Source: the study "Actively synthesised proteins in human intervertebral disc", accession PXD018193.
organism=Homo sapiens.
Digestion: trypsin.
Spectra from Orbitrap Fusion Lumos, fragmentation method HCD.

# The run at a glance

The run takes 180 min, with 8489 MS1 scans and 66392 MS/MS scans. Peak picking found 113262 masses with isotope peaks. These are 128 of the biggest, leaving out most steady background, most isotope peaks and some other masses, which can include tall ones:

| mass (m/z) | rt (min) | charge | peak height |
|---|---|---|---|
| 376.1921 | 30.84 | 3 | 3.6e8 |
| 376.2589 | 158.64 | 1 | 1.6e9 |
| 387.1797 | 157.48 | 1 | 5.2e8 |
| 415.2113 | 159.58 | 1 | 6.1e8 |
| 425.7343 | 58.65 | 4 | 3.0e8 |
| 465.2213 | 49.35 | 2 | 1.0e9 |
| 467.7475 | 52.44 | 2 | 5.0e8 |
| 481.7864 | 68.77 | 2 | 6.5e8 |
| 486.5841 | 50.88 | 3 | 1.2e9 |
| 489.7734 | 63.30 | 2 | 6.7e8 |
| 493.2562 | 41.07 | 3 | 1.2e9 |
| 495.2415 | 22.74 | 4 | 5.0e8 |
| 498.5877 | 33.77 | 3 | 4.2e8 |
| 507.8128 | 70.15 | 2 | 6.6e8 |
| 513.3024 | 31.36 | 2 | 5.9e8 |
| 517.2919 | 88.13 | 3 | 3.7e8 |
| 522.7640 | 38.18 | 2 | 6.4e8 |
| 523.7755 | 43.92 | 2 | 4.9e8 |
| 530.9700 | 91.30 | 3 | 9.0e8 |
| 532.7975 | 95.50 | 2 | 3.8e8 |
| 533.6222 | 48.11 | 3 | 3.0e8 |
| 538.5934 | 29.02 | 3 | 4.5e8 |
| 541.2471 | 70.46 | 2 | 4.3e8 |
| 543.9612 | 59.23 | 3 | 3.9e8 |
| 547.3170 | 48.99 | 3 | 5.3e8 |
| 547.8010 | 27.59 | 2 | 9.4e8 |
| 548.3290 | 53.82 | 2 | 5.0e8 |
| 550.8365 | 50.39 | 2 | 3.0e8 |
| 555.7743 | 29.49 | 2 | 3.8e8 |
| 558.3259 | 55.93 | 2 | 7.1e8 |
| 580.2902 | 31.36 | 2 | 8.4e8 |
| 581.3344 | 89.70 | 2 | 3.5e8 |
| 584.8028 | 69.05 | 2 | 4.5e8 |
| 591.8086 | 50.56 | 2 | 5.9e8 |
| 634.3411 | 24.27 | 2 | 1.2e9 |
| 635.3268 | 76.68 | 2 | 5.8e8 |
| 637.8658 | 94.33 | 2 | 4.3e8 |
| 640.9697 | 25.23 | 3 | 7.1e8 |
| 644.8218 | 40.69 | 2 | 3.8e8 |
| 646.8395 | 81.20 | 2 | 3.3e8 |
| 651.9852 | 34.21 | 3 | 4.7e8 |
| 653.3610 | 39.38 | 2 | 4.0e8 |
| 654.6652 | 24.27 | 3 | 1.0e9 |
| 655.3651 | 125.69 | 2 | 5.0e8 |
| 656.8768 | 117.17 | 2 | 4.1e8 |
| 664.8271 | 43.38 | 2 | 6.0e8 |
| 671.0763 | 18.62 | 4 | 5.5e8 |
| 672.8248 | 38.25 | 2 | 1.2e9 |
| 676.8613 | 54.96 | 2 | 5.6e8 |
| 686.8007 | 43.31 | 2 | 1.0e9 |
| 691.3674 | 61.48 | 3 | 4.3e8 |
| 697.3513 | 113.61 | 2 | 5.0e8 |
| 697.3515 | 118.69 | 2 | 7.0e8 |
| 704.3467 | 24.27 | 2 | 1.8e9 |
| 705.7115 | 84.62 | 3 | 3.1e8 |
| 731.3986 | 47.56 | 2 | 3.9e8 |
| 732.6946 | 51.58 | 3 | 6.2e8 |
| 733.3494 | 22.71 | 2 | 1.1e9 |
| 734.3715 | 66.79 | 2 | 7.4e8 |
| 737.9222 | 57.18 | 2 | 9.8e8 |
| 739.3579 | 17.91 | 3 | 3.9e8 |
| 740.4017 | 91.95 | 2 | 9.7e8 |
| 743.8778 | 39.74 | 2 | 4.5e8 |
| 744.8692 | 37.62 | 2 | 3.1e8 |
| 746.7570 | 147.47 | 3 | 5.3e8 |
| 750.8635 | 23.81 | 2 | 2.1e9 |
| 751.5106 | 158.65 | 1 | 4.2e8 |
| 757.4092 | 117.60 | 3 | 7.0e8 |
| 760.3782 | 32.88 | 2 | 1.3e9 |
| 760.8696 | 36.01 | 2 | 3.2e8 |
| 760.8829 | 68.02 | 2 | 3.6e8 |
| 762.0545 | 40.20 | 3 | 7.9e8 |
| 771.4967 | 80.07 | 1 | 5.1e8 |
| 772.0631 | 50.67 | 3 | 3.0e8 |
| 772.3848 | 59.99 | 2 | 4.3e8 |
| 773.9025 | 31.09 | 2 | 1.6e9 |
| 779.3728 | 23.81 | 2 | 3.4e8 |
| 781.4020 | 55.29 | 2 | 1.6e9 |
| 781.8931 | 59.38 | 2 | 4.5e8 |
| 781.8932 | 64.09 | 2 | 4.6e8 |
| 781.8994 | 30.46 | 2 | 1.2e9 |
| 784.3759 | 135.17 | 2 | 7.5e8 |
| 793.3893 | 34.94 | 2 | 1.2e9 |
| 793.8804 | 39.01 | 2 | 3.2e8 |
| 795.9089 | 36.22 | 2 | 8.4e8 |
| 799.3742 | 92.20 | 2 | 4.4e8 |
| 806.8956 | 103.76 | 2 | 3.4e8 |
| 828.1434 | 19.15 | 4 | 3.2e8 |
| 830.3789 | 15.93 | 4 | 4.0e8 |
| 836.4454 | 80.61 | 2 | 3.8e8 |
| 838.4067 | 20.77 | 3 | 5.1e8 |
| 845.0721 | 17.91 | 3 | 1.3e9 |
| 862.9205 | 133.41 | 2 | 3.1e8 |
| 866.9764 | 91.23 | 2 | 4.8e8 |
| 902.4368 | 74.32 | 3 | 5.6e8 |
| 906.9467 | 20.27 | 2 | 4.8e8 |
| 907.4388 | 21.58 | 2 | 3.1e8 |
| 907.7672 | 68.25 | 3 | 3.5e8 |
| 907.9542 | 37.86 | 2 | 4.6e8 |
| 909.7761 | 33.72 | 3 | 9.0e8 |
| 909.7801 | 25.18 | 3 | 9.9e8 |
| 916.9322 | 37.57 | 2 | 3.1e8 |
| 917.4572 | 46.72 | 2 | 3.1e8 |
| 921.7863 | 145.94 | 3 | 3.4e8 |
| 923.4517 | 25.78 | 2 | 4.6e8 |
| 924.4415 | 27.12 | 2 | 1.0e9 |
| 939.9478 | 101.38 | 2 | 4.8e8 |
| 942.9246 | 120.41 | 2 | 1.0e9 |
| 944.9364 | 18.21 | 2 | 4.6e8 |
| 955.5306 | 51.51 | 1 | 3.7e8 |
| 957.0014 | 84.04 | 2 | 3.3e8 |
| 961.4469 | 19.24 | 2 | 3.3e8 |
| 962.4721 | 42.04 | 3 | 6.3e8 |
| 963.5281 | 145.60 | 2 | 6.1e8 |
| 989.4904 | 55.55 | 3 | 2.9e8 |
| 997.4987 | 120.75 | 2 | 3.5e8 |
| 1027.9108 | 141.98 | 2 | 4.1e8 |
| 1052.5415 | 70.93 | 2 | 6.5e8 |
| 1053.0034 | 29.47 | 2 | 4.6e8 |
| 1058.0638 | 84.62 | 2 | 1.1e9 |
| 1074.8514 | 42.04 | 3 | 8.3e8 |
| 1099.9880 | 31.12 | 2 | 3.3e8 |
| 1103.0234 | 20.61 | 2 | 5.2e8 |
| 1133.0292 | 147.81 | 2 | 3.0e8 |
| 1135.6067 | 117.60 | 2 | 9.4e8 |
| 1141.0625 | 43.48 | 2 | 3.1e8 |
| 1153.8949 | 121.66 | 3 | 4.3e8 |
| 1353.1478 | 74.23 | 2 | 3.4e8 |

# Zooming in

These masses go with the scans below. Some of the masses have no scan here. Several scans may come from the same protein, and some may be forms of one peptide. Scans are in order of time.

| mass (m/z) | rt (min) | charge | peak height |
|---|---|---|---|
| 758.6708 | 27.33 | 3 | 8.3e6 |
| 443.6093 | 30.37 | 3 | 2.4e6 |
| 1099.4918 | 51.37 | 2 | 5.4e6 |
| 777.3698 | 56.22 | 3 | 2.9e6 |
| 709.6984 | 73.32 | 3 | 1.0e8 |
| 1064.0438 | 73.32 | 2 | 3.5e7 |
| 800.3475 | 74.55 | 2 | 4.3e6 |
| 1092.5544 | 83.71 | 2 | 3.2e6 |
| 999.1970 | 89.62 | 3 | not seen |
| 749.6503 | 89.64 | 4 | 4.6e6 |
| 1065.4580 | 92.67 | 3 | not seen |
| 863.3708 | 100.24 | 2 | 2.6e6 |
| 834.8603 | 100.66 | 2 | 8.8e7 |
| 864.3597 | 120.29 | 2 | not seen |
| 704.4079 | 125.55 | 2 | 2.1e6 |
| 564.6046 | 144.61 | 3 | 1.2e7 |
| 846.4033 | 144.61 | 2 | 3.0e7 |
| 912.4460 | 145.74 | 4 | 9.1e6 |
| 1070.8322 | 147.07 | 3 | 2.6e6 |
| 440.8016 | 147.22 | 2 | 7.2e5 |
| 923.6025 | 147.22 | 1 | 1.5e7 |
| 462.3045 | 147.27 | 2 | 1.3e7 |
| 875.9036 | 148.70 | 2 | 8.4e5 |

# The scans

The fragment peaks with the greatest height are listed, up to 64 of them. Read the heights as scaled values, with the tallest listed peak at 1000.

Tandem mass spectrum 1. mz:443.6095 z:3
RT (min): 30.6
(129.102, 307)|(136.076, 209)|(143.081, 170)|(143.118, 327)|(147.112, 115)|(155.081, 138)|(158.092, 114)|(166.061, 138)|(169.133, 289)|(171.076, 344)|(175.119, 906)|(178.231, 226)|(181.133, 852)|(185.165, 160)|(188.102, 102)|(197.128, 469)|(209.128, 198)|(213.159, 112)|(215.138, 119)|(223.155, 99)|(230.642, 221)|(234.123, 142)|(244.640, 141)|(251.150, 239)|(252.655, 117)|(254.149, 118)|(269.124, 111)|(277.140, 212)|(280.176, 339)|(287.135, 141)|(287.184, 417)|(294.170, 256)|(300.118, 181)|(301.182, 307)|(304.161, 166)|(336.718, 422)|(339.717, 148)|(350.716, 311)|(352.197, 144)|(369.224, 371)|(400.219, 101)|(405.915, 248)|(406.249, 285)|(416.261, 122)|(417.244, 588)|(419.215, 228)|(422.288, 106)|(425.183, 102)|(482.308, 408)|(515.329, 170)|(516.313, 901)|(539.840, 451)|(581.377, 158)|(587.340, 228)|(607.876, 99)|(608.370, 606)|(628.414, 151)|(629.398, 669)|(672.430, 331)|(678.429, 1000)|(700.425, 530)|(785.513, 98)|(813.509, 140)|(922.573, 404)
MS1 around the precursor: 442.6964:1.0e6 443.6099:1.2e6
Proposed sequence: LHRPPVIVLQ[+0.9840]R [secure, 99%]
Source protein: Serine protease HTRA1 (HTRA1, Q92743)
Explained peaks:
y1 175.12
y2 304.16
y3 417.24
y3++ 209.13
y4 516.31
y5 629.40
y8 922.57
y9++ 539.84
y10++ 608.37
y10+++ 405.92
b2 251.15
b4++ 252.66
b5++ 301.18
b6 700.43
b6++ 350.72
b7 813.51
y1-NH3 158.09
y2-NH3 287.14
y3-NH3 400.22
a2 223.16
a6 672.43
a7 785.51
y10+++ 13C 406.25

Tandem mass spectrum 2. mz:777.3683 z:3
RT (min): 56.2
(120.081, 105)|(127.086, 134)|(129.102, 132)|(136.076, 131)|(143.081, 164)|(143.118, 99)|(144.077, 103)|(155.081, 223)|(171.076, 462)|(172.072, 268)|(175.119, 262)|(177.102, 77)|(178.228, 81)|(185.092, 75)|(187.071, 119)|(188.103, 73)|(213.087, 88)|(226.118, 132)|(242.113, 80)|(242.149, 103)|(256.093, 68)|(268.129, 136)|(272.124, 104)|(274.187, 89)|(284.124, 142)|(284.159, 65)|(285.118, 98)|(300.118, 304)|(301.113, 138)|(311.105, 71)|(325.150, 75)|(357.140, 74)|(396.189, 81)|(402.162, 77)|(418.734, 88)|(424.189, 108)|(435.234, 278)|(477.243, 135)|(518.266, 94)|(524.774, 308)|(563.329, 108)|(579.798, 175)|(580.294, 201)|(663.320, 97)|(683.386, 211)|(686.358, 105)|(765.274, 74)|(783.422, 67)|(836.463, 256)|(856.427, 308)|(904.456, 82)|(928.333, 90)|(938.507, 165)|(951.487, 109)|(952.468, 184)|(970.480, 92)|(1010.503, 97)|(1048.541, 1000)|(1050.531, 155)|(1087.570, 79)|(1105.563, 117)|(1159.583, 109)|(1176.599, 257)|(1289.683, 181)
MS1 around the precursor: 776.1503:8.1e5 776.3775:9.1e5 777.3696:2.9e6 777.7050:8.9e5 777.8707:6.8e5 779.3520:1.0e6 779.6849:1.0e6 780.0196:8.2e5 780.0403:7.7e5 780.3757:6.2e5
Proposed sequence: [+57.0215]-GGETSEM[+15.9949]YLIQPDSSVKPYR [favoured, 75%] or something else [outside chance, 25%]
Source protein: Fibrinogen beta chain (FGB, P02675), if the peptide is right
Explained peaks:
y1 175.12
y3 435.23
y4 563.33
y7 836.46
y7++ 418.73
y8 951.49
y9 1048.54
y9++ 524.77
y10 1176.60
y11 1289.68
y13++ 783.42
b2 172.07
b3 301.11
b4 402.16
b7 765.27
b8 928.33
y10-NH3 1159.58
y10-H2O++ 579.80
y10-NH3++ 580.29
a2 144.08
PD-CO internal 185.09
GE internal 187.07
PD internal 213.09
QP internal 226.12
IQ internal 242.15
PDS internal 300.12
M[+15.9949]Y internal 311.11
M[+15.9949]YL internal 424.19
imm. Y 136.08

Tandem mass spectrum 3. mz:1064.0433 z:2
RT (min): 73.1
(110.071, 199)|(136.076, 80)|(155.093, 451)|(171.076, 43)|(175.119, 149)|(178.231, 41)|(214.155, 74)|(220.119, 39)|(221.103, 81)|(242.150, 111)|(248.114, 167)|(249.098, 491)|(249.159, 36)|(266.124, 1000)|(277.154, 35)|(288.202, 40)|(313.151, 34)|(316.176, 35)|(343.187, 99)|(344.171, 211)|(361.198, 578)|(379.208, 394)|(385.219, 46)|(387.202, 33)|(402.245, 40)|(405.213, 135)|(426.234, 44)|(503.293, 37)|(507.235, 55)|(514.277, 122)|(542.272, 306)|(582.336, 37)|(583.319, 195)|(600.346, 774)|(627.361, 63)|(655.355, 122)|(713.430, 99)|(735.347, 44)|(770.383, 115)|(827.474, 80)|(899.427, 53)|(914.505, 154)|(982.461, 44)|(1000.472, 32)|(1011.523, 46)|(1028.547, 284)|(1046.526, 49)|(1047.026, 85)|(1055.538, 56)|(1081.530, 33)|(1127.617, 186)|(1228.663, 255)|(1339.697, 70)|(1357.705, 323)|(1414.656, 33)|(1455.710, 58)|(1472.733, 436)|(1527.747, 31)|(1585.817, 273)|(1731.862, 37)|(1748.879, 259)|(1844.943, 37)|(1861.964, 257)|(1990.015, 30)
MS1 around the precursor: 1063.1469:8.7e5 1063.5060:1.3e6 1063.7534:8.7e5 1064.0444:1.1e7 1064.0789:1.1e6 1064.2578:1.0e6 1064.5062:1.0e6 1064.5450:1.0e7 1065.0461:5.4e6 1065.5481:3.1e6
Proposed sequence: HQLYIDETVNSNIPTNLR [secure, 99%]
Source protein: Fibrinogen beta chain (FGB, P02675)
Explained peaks:
y1 175.12
y2 288.20
y3 402.25
y4 503.29
y5 600.35
y6 713.43
y7 827.47
y8 914.51
y9 1028.55
y10 1127.62
y11 1228.66
y12 1357.71
y13 1472.73
y14 1585.82
y15 1748.88
y16 1861.96
y17 1990.02
b2 266.12
b3 379.21
b4 542.27
b5 655.36
b6 770.38
b7 899.43
b8 1000.47
b12 1414.66
b13 1527.75
y3-NH3 385.22
y5-H2O 582.34
y5-NH3 583.32
y9-NH3 1011.52
y12-H2O 1339.70
y13-NH3 1455.71
y15-NH3 1731.86
y16-NH3 1844.94
b2-H2O 248.11
b2-NH3 249.10
b3-H2O 361.20
b8-H2O 982.46
b9-H2O 1081.53
a4 514.28
a5 627.36
prec-NH3++ 1055.54
QL-CO internal 214.16
QL internal 242.15
LY-CO internal 249.16
LY internal 277.15
PTN internal 313.15
QLY internal 405.21
NIPT internal 426.23
imm. H 110.07
imm. Y 136.08

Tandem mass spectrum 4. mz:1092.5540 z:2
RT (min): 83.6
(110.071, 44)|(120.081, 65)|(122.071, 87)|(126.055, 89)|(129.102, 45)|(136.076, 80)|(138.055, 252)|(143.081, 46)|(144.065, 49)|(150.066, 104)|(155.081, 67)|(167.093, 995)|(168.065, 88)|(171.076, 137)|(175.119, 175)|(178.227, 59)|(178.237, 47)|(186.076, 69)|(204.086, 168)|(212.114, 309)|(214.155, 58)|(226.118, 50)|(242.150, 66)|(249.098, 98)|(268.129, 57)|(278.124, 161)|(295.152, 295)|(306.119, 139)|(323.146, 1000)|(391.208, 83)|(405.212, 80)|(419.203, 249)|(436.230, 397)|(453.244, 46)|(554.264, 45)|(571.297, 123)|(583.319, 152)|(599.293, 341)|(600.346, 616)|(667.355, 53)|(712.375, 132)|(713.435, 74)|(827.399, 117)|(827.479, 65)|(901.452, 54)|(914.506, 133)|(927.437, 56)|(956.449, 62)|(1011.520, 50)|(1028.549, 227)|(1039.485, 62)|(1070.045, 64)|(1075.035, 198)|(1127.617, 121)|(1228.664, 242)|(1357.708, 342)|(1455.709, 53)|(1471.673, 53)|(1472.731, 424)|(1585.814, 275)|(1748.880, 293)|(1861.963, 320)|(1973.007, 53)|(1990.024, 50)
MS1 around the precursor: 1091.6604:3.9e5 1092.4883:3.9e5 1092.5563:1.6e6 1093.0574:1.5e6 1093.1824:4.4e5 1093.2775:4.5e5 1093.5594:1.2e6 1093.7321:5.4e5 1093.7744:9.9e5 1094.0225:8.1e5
Compared with scan 3, the neutral mass is about 57.02 Da heavier. The peaks in common include that scan's y10, y11, y12, y13, y14, y15, y16 and y17. Moved by the same mass: scan 3's b2 to 323.15, b3 to 436.23, b4 to 599.29, b5 to 712.38, b6 to 827.40.
Proposed sequence: [+57.0215]-HQLYIDETVNSNIPTNLR [favoured, 80%] or H[+57.0215]QLYIDETVNSNIPTNLR [outside chance, 10%]
Source protein: Fibrinogen beta chain (FGB, P02675)
Explained peaks, assuming the first:
y1 175.12
y5 600.35
y6 713.44
y7 827.48
y8 914.51
y9 1028.55
y10 1127.62
y11 1228.66
y12 1357.71
y13 1472.73
y14 1585.81
y15 1748.88
y16 1861.96
y17 1990.02
b2 323.15
b3 436.23
b4 599.29
b5 712.38
b6 827.40
b7 956.45
b12 1471.67
y5-NH3 583.32
y9-NH3 1011.52
y13-NH3 1455.71
y17-NH3 1973.01
b2-NH3 306.12
b3-NH3 419.20
b8-H2O 1039.49
a1 167.09
a2 295.15
a4 571.30
QL-CO internal 214.16
QL internal 242.15
QLY internal 405.21
imm. H 110.07
imm. Y 136.08

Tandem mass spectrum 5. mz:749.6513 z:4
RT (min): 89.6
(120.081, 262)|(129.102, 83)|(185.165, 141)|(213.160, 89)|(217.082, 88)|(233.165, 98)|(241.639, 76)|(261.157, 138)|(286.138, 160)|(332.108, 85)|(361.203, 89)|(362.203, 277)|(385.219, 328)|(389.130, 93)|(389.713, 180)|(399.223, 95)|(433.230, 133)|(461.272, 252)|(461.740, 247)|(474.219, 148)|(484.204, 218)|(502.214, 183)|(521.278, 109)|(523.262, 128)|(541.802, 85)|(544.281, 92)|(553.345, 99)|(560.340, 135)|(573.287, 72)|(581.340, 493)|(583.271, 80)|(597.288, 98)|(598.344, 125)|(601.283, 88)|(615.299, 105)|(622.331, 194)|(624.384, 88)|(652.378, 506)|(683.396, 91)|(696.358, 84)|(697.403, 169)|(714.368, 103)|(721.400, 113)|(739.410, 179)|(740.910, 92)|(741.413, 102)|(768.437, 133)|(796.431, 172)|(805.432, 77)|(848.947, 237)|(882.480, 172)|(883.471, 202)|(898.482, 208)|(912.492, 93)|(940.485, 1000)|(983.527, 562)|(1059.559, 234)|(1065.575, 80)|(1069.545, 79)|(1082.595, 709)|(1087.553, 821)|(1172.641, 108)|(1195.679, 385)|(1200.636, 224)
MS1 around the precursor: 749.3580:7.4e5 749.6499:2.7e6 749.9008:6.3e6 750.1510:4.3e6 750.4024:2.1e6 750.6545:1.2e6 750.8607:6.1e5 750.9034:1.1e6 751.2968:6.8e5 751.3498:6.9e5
Proposed sequence: REVPVASGSGFIVSEDGLIVTNAHVVTNK [secure, 99%]
Source protein: Serine protease HTRA1 (HTRA1, Q92743)
Explained peaks:
y2 261.16
y3 362.20
y4 461.27
y5 560.34
y6 697.40
y7 768.44
y8 882.48
y9 983.53
y10 1082.60
y10++ 541.80
y11 1195.68
y11++ 598.34
y13++ 683.40
y14++ 740.91
y15++ 805.43
y16++ 848.95
y17++ 898.48
b3 385.22
b4++ 241.64
b5 581.34
b6 652.38
b7 739.41
b8 796.43
b9 883.47
b10 940.49
b11 1087.55
b11++ 544.28
b12 1200.64
b27+++ 912.49
y1-H2O 129.10
y10-NH3 1065.58
b7-H2O 721.40
b7-H2O++ 361.20
b8-H2O++ 389.71
b9-H2O++ 433.23
b10-H2O++ 461.74
b11-H2O 1069.55
a5 553.35
a6 624.38
a11 1059.56
a12 1172.64
IV-CO internal 185.17
IV internal 213.16
SE internal 217.08
DGL internal 286.14
SED internal 332.11
SEDG internal 389.13
DGLI internal 399.22
imm. F 120.08
y14++ 13C 741.41

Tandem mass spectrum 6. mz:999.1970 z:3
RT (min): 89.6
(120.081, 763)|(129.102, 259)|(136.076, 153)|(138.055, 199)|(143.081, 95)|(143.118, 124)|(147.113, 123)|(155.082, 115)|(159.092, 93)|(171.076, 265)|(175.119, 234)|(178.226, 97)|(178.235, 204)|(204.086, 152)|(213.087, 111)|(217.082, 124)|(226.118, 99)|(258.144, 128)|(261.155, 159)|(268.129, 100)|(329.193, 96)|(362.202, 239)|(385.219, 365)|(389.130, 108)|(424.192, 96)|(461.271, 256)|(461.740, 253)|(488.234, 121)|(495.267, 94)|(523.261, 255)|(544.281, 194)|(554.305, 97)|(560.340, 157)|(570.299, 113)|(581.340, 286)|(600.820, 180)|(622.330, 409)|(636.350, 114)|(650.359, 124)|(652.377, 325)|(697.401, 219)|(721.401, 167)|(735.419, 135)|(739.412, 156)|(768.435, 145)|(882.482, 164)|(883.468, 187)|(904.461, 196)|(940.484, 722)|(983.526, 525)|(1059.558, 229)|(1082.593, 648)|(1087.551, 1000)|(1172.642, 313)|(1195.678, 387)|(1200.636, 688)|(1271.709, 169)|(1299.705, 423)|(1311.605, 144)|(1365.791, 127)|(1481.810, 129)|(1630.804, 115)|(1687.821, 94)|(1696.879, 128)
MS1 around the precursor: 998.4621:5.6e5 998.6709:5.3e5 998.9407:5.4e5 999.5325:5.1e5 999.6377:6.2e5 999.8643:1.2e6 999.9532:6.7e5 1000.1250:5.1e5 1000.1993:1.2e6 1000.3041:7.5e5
The same neutral mass as scan 5, in a different charge state and at about the same time. The peaks in common include scan 5's y4, y5, y6, y7, y8, y9, y10 and y11.
Proposed sequence: REVPVASGSGFIVSEDGLIVTNAHVVTNK [secure, 99%]
Source protein: Serine protease HTRA1 (HTRA1, Q92743)
Explained peaks:
y1 147.11
y2 261.16
y3 362.20
y4 461.27
y5 560.34
y6 697.40
y7 768.44
y8 882.48
y9 983.53
y10 1082.59
y11 1195.68
y13 1365.79
y16 1696.88
b3 385.22
b5 581.34
b6 652.38
b7 739.41
b9 883.47
b10 940.48
b11 1087.55
b11++ 544.28
b12 1200.64
b12++ 600.82
b13 1299.71
b13++ 650.36
b16 1630.80
b17 1687.82
y1-H2O 129.10
b7-H2O 721.40
b10-H2O++ 461.74
a11 1059.56
a12 1172.64
a13 1271.71
SE internal 217.08
VAS internal 258.14
SEDG internal 389.13
TNAH internal 424.19
imm. F 120.08

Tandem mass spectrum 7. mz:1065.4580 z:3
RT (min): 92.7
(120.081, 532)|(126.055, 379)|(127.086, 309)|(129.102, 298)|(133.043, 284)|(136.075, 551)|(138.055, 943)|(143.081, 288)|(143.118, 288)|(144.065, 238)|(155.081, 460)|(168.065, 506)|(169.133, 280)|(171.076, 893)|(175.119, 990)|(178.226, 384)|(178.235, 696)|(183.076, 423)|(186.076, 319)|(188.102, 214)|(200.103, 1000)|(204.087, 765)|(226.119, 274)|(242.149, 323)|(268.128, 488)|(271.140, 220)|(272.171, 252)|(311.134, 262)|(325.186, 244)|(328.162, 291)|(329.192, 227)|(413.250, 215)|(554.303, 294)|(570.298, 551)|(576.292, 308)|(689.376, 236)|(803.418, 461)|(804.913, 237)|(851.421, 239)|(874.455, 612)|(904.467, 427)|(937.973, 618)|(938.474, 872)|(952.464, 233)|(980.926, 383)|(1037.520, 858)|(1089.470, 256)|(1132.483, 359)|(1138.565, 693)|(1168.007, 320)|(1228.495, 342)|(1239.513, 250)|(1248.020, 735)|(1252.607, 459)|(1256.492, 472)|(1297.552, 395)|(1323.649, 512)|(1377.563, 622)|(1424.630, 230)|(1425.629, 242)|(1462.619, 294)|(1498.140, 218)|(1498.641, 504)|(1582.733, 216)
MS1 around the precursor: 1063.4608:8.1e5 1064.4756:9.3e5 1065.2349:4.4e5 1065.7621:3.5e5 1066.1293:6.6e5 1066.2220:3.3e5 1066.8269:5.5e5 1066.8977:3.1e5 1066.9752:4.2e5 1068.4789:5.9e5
Proposed sequence: AQAGLC[+57.0215]VC[+57.0215]ASSEPVC[+57.0215]GSDANTYANLC[+57.0215]QLR, carrying a sodium ion in place of a proton (+21.982 Da) at an undetermined site [probable, 90%]
Source protein: Serine protease HTRA1 (HTRA1, Q92743)
Explained peaks:
y1 175.12
y4 576.29
y5 689.38
y6 803.42
y7 874.46
y8 1037.52
y9 1138.57
y10 1252.61
y11 1323.65
y14 1582.73
y20++ 1132.48
y21++ 1168.01
y22++ 1248.02
y23++ 1297.55
y24++ 1377.56
y26++ 1462.62
y27++ 1498.14
b2 200.10
b3 271.14
b4 328.16
b12 1256.49
y22-NH3++ 1239.51
b2-NH3 183.08
b4-NH3 311.13
QL internal 242.15
imm. C(cam) 133.04
imm. Y 136.08
y27++ 13C 1498.64

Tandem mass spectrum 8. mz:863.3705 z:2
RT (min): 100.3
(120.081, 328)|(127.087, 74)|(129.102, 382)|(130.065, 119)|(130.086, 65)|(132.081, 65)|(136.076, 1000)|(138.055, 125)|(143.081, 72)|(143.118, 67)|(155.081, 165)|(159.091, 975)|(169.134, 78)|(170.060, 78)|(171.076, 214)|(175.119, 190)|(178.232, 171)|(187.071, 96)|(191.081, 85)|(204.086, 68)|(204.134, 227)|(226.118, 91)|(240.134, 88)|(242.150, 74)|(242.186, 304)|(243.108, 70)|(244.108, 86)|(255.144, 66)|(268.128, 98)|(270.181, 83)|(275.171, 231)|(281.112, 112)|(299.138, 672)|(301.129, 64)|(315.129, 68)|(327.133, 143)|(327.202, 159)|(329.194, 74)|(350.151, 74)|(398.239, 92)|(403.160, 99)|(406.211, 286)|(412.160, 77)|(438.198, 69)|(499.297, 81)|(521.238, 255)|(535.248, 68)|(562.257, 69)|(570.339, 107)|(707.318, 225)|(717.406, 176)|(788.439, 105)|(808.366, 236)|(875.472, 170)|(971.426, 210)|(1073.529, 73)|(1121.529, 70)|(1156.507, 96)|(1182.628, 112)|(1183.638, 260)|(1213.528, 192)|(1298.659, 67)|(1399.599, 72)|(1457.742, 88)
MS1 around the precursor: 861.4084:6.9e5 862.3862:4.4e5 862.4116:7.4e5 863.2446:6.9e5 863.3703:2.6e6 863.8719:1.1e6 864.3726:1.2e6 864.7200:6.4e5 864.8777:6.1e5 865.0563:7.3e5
Proposed sequence: no confident match

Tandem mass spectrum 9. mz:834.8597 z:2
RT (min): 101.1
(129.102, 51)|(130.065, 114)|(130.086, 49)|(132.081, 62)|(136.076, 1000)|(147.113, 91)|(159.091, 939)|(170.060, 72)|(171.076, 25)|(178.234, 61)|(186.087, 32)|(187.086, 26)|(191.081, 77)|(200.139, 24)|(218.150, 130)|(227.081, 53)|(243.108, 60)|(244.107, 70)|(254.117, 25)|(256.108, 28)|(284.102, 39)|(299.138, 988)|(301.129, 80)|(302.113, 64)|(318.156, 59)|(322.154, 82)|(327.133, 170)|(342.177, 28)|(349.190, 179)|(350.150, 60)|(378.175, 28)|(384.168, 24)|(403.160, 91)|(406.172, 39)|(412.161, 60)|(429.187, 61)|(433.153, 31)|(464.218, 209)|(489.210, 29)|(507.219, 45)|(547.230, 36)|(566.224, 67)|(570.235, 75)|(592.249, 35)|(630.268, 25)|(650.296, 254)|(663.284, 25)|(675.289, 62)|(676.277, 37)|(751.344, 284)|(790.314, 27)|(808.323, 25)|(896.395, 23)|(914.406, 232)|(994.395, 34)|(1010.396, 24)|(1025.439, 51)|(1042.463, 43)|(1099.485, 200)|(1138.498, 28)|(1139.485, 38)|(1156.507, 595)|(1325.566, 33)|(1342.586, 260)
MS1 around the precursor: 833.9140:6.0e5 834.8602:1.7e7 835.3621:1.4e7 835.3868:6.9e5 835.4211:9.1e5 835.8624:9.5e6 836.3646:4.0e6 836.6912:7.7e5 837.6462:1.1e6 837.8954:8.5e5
Proposed sequence: YYWGGQYTWDMAK [secure, 99%]
Source protein: Fibrinogen beta chain (FGB, P02675)
Explained peaks:
y1 147.11
y2 218.15
y3 349.19
y4 464.22
y5 650.30
y6 751.34
y7 914.41
y8 1042.46
y9 1099.49
y10 1156.51
y11 1342.59
b2 327.13
b4 570.24
y1-H2O 129.10
y1-NH3 130.09
y2-H2O 200.14
y7-H2O 896.40
y8-NH3 1025.44
y10-H2O 1138.50
y10-NH3 1139.49
y11-NH3 1325.57
y11-NH3++ 663.28
a2 299.14
GQ internal 186.09
GGQ internal 243.11
WG internal 244.11
WGG internal 301.13
WD internal 302.11
YW-CO internal 322.15
YW internal 350.15
TWD internal 403.16
GGQY internal 406.17
WGGQ internal 429.19
WDM internal 433.15
YTWD internal 566.22
imm. Y 136.08
imm. W 159.09

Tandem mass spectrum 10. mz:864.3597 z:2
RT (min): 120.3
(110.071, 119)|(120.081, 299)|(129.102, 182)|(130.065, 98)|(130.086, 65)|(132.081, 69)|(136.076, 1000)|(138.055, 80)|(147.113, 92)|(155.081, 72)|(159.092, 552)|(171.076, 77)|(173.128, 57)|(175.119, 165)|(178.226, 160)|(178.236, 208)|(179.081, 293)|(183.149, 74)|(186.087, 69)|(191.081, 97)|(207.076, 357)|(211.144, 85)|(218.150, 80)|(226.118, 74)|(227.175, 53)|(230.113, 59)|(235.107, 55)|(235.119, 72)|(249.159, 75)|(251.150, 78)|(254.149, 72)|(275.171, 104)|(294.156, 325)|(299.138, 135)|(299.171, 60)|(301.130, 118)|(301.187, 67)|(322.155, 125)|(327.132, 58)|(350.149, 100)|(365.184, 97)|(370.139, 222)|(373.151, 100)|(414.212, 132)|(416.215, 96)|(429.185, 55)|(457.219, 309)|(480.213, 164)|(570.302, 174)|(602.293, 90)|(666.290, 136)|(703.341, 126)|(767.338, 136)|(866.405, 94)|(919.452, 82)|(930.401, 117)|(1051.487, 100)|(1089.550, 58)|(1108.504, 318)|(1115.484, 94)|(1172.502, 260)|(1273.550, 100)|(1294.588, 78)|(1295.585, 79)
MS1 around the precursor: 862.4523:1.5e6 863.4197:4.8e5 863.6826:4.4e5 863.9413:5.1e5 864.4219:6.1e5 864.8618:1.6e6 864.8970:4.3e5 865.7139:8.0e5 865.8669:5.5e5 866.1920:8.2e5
Proposed sequence: [+43.0058]-YYWGGQYTWDM[+15.9949]AK [probable, 90%]
Source protein: Fibrinogen beta chain (FGB, P02675)
Explained peaks:
y1 147.11
y2 218.15
y3 365.18
y4 480.21
y5 666.29
y6 767.34
y7 930.40
y9 1115.48
y10 1172.50
b1 207.08
b2 370.14
y1-H2O 129.10
y1-NH3 130.09
y3-CH4SO 301.19
y4-CH4SO 416.22
y5-CH4SO 602.29
y6-CH4SO 703.34
y7-CH4SO 866.41
y9-CH4SO 1051.49
y10-CH4SO 1108.50
y11-CH4SO 1294.59
a1 179.08
WGG internal 301.13
WGGQ internal 429.19
imm. Y 136.08
imm. W 159.09
y11-CH4SO 13C 1295.59

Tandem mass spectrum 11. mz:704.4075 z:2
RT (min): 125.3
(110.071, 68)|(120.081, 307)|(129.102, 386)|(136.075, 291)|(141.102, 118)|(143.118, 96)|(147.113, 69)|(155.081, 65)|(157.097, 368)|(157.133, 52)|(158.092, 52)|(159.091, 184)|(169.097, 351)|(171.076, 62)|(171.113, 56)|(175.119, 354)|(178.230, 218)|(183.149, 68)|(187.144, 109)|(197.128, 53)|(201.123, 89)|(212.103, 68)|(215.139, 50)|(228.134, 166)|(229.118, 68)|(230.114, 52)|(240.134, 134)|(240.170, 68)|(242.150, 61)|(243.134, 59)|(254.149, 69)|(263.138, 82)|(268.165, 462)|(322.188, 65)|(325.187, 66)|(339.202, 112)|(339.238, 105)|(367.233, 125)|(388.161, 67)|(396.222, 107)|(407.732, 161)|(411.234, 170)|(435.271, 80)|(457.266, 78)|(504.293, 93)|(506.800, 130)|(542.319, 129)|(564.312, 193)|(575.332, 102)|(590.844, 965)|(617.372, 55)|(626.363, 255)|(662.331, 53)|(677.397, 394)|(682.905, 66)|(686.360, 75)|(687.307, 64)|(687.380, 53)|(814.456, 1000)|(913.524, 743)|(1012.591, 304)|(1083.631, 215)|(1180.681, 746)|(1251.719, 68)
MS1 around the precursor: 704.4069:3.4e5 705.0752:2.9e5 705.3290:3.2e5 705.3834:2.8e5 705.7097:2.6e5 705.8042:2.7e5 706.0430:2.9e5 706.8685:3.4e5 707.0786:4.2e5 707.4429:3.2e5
Proposed sequence: [+43.0058]-IAPAVVHIELFR [probable, 90%]
Source protein: Serine protease HTRA1 (HTRA1, Q92743)
Explained peaks:
y1 175.12
y2 322.19
y3 435.27
y4 564.31
y5 677.40
y6 814.46
y6++ 407.73
y7 913.52
y7++ 457.27
y8 1012.59
y8++ 506.80
y9 1083.63
y9++ 542.32
y10 1180.68
y10++ 590.84
y11 1251.72
y11++ 626.36
b1 157.10
b2 228.13
b3 325.19
b4 396.22
y1-NH3 158.09
a1 129.10
AP-CO internal 141.10
AV-CO internal 143.12
AP internal 169.10
AV internal 171.11
IE-CO internal 215.14
APA internal 240.13
IE internal 243.13
PAV internal 268.17
APAV internal 339.20
PAVV internal 367.23
PAVVH internal 504.29
PAVVHI internal 617.37
imm. H 110.07
imm. F 120.08

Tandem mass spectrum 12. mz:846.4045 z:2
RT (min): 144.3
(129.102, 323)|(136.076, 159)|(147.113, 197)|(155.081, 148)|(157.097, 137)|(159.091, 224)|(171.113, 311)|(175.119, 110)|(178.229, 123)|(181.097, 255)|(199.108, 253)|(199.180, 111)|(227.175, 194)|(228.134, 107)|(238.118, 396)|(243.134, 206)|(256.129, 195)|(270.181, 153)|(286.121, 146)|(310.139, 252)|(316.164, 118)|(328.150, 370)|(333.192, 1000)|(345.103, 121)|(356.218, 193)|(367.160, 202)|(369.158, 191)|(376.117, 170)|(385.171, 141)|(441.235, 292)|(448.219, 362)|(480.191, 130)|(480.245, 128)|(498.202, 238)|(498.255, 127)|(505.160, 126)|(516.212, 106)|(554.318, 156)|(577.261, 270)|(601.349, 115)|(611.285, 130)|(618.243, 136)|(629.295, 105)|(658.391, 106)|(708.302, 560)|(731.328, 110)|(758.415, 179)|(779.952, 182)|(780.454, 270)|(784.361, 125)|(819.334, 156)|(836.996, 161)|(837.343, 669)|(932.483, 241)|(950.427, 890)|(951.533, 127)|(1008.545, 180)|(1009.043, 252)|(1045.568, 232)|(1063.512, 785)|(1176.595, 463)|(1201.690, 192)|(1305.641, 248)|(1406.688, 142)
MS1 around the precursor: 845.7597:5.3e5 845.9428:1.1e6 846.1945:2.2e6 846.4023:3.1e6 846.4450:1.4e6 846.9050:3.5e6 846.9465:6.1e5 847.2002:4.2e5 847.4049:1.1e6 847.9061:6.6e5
Proposed sequence: MGPTELLIEMEDWK [secure, 99%]
Source protein: Fibrinogen beta chain (FGB, P02675)
Explained peaks:
y1 147.11
y2 333.19
y3 448.22
y4 577.26
y5 708.30
y6 837.34
y7 950.43
y8 1063.51
y9 1176.60
y10 1305.64
y11 1406.69
b3 286.12
b5 516.21
b6 629.30
y1-H2O 129.10
y2-NH3 316.16
y6-H2O 819.33
b4-H2O 369.16
b5-H2O 498.20
b6-H2O 611.29
GP internal 155.08
PT-CO internal 171.11
PT-H2O internal 181.10
PT internal 199.11
LL-CO internal 199.18
LL internal 227.18
GPT-H2O internal 238.12
EL internal 243.13
GPT internal 256.13
PTE-H2O internal 310.14
PTE internal 328.15
ELL internal 356.22
MED internal 376.12
GPTE internal 385.17
PTEL internal 441.24
EMED internal 505.16
PTELL internal 554.32
imm. W 159.09

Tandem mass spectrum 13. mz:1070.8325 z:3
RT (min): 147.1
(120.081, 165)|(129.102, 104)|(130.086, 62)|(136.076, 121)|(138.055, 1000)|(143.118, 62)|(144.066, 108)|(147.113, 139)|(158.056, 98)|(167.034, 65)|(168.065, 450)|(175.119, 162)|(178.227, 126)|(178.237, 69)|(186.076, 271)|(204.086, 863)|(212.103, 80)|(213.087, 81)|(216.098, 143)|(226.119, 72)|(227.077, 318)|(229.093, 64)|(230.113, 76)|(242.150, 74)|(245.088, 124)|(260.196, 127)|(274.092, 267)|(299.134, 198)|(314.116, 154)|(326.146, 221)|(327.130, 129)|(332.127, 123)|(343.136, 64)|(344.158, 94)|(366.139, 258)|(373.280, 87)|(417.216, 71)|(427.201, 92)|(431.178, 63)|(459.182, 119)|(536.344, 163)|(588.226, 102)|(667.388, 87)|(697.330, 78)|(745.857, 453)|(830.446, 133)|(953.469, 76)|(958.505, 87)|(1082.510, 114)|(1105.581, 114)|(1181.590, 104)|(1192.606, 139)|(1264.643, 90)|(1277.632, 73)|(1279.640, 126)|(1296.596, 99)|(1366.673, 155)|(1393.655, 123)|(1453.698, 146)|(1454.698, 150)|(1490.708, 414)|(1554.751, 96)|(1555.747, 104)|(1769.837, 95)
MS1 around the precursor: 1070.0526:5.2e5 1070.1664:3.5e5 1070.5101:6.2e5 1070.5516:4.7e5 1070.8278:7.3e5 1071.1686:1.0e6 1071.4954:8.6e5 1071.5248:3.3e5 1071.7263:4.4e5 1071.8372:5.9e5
Proposed sequence: [+43.0058]-NSVDELNNNVEAVSQTSSSSFQYMYLLK [probable, 90%]
Source protein: Fibrinogen beta chain (FGB, P02675)
Explained peaks:
y1 147.11
y2 260.20
y3 373.28
y4 536.34
y5 667.39
y6 830.45
y7 958.51
y8 1105.58
y9 1192.61
y10 1279.64
y11 1366.67
y12 1453.70
y13 1554.75
y15 1769.84
b1 158.06
b2 245.09
b3 344.16
b4 459.18
b5 588.23
y1-H2O 129.10
y1-NH3 130.09
b2-H2O 227.08
b3-H2O 326.15
b3-NH3 327.13
NNN internal 343.14
SVDE internal 431.18
imm. F 120.08
imm. Y 136.08
y12 13C 1454.70
y13 13C 1555.75

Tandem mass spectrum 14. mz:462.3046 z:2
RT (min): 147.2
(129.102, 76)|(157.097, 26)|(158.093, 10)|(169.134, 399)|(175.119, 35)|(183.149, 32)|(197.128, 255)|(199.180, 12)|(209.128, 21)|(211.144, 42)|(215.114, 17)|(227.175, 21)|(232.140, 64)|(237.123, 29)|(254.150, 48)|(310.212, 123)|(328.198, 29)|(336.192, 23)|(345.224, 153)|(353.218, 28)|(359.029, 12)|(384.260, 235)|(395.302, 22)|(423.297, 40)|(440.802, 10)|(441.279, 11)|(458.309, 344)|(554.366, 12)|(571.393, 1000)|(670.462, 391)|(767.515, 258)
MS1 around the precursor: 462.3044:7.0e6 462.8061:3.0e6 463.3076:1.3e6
Proposed sequence: [+43.0058]-LPVLLLGR [probable, 85%] or something else [outside chance, 15%]
Source protein: Serine protease HTRA1 (HTRA1, Q92743)
Explained peaks:
y1 175.12
y2 232.14
y3 345.22
y4 458.31
y5 571.39
y6 670.46
y7 767.52
y7++ 384.26
b1 157.10
b2 254.15
b3 353.22
y1-NH3 158.09
y2-NH3 215.11
y3-NH3 328.20
y4-NH3 441.28
y5-NH3 554.37
a1 129.10
PV-CO internal 169.13
PV internal 197.13
LL-CO internal 199.18
LL internal 227.18
PVL internal 310.21
PVLL internal 423.30

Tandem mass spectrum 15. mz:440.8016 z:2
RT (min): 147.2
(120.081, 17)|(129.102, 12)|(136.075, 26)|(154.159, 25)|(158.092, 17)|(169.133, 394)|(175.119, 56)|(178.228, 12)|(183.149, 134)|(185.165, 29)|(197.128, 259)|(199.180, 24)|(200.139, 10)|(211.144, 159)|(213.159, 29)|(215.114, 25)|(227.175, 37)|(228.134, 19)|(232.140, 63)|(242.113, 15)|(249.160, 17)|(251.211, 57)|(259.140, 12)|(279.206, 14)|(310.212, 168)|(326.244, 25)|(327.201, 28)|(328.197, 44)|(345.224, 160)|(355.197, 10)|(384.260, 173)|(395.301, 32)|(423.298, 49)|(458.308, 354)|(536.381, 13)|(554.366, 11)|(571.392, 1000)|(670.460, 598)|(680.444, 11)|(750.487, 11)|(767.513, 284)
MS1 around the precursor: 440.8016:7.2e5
Against scan 14, this peptide measures about 43.01 Da lighter. Recurring here: that scan's y1, y2, y3, y4, y5, y6, y7 and y7++. Shifted by that mass: that scan's b2 to 211.14, b3 to 310.21.
Proposed sequence: LPVLLLGR [secure, 99%]
Source protein: Serine protease HTRA1 (HTRA1, Q92743)
Explained peaks:
y1 175.12
y2 232.14
y3 345.22
y4 458.31
y5 571.39
y6 670.46
y7 767.51
y7++ 384.26
b2 211.14
b3 310.21
b4 423.30
b5 536.38
y1-NH3 158.09
y2-NH3 215.11
y3-NH3 328.20
y5-NH3 554.37
y7-NH3 750.49
a2 183.15
a4 395.30
PV-CO internal 169.13
VL-CO internal 185.17
PV internal 197.13
LL-CO internal 199.18
VL internal 213.16
LL internal 227.18
VLL internal 326.24

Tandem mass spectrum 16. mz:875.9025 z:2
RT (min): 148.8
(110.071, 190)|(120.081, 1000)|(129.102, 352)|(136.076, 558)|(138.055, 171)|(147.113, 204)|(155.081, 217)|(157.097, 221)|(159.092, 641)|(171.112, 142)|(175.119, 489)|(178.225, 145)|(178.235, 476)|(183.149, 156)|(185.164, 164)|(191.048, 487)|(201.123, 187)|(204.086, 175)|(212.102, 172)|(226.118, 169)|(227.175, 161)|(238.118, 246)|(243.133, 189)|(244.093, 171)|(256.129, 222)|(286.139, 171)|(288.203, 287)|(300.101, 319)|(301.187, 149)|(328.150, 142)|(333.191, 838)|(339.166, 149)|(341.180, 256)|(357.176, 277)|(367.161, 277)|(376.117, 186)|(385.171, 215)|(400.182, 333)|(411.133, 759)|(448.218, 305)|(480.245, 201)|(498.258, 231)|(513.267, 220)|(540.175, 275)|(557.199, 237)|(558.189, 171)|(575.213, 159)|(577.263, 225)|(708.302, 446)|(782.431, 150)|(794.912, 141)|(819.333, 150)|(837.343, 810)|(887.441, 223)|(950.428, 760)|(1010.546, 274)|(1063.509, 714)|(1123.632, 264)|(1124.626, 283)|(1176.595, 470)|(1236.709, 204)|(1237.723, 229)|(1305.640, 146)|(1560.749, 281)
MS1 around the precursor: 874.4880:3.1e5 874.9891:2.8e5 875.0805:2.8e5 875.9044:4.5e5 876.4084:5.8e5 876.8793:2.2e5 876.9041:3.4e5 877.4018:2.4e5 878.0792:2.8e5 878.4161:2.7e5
Relative to scan 12, this peptide measures about 59.00 Da heavier. Recurring here: that scan's y3, y4, y5, y6, y7, y8, y9 and y10. Moved by the same mass: that scan's b5 to 575.21.
Proposed sequence: [+43.0058]-M[+15.9949]GPTELLIEMEDWK [probable, 90%]
Source protein: Fibrinogen beta chain (FGB, P02675)
Explained peaks:
y1 147.11
y2 333.19
y3 448.22
y4 577.26
y5 708.30
y6 837.34
y7 950.43
y8 1063.51
y9 1176.60
y10 1305.64
y13 1560.75
b1 191.05
b5 575.21
y1-H2O 129.10
y6-H2O 819.33
b5-H2O 557.20
GPT-H2O internal 238.12
GPT internal 256.13
PTE internal 328.15
MED internal 376.12
GPTE internal 385.17
imm. W 159.09

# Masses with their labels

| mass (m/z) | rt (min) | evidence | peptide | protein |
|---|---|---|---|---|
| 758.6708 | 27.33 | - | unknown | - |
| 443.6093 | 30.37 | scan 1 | LHRPPVIVLQ[+0.9840]R | HTRA1 |
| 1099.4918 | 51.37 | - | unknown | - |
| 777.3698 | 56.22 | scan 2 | [+57.0215]-GGETSEM[+15.9949]YLIQPDSSVKPYR (uncertain) | FGB, if the peptide is right |
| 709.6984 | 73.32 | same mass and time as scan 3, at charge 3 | HQLYIDETVNSNIPTNLR | FGB |
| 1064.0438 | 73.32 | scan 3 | HQLYIDETVNSNIPTNLR | FGB |
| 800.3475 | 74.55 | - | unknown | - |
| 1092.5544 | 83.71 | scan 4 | [+57.0215]-HQLYIDETVNSNIPTNLR (site uncertain) | FGB |
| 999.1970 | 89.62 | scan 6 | REVPVASGSGFIVSEDGLIVTNAHVVTNK | HTRA1 |
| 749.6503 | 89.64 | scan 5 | REVPVASGSGFIVSEDGLIVTNAHVVTNK | HTRA1 |
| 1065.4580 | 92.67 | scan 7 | AQAGLC[+57.0215]VC[+57.0215]ASSEPVC[+57.0215]GSDANTYANLC[+57.0215]QLR with a sodium ion in place of a proton (+21.982 Da); the site is not settled | HTRA1 |
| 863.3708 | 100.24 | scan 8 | unknown | - |
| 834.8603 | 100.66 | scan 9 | YYWGGQYTWDMAK | FGB |
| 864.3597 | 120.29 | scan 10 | [+43.0058]-YYWGGQYTWDM[+15.9949]AK | FGB |
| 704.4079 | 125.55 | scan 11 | [+43.0058]-IAPAVVHIELFR | HTRA1 |
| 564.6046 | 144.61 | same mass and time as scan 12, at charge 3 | MGPTELLIEMEDWK | FGB |
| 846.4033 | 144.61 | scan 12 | MGPTELLIEMEDWK | FGB |
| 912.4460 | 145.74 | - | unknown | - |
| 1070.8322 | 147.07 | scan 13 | [+43.0058]-NSVDELNNNVEAVSQTSSSSFQYMYLLK | FGB |
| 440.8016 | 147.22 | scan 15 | LPVLLLGR | HTRA1 |
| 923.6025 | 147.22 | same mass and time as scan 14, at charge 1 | [+43.0058]-LPVLLLGR | HTRA1 |
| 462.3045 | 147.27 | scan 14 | [+43.0058]-LPVLLLGR | HTRA1 |
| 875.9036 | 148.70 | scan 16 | [+43.0058]-M[+15.9949]GPTELLIEMEDWK | FGB |

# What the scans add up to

- Scans 1, 5, 6, 7, 11, 14 and 15: 5 peptides of Serine protease HTRA1 (HTRA1, Q92743). These scans cover residues 105-133, 142-152, 179-190, 197-225 and 262-269 of its 480 residues.
- Scans 3, 4, 9, 10, 12, 13 and 16: 4 peptides of Fibrinogen beta chain (FGB, P02675). These scans cover residues 125-152, 179-196, 335-348 and 446-458 of its 491 residues. Scan 2 may belong here too.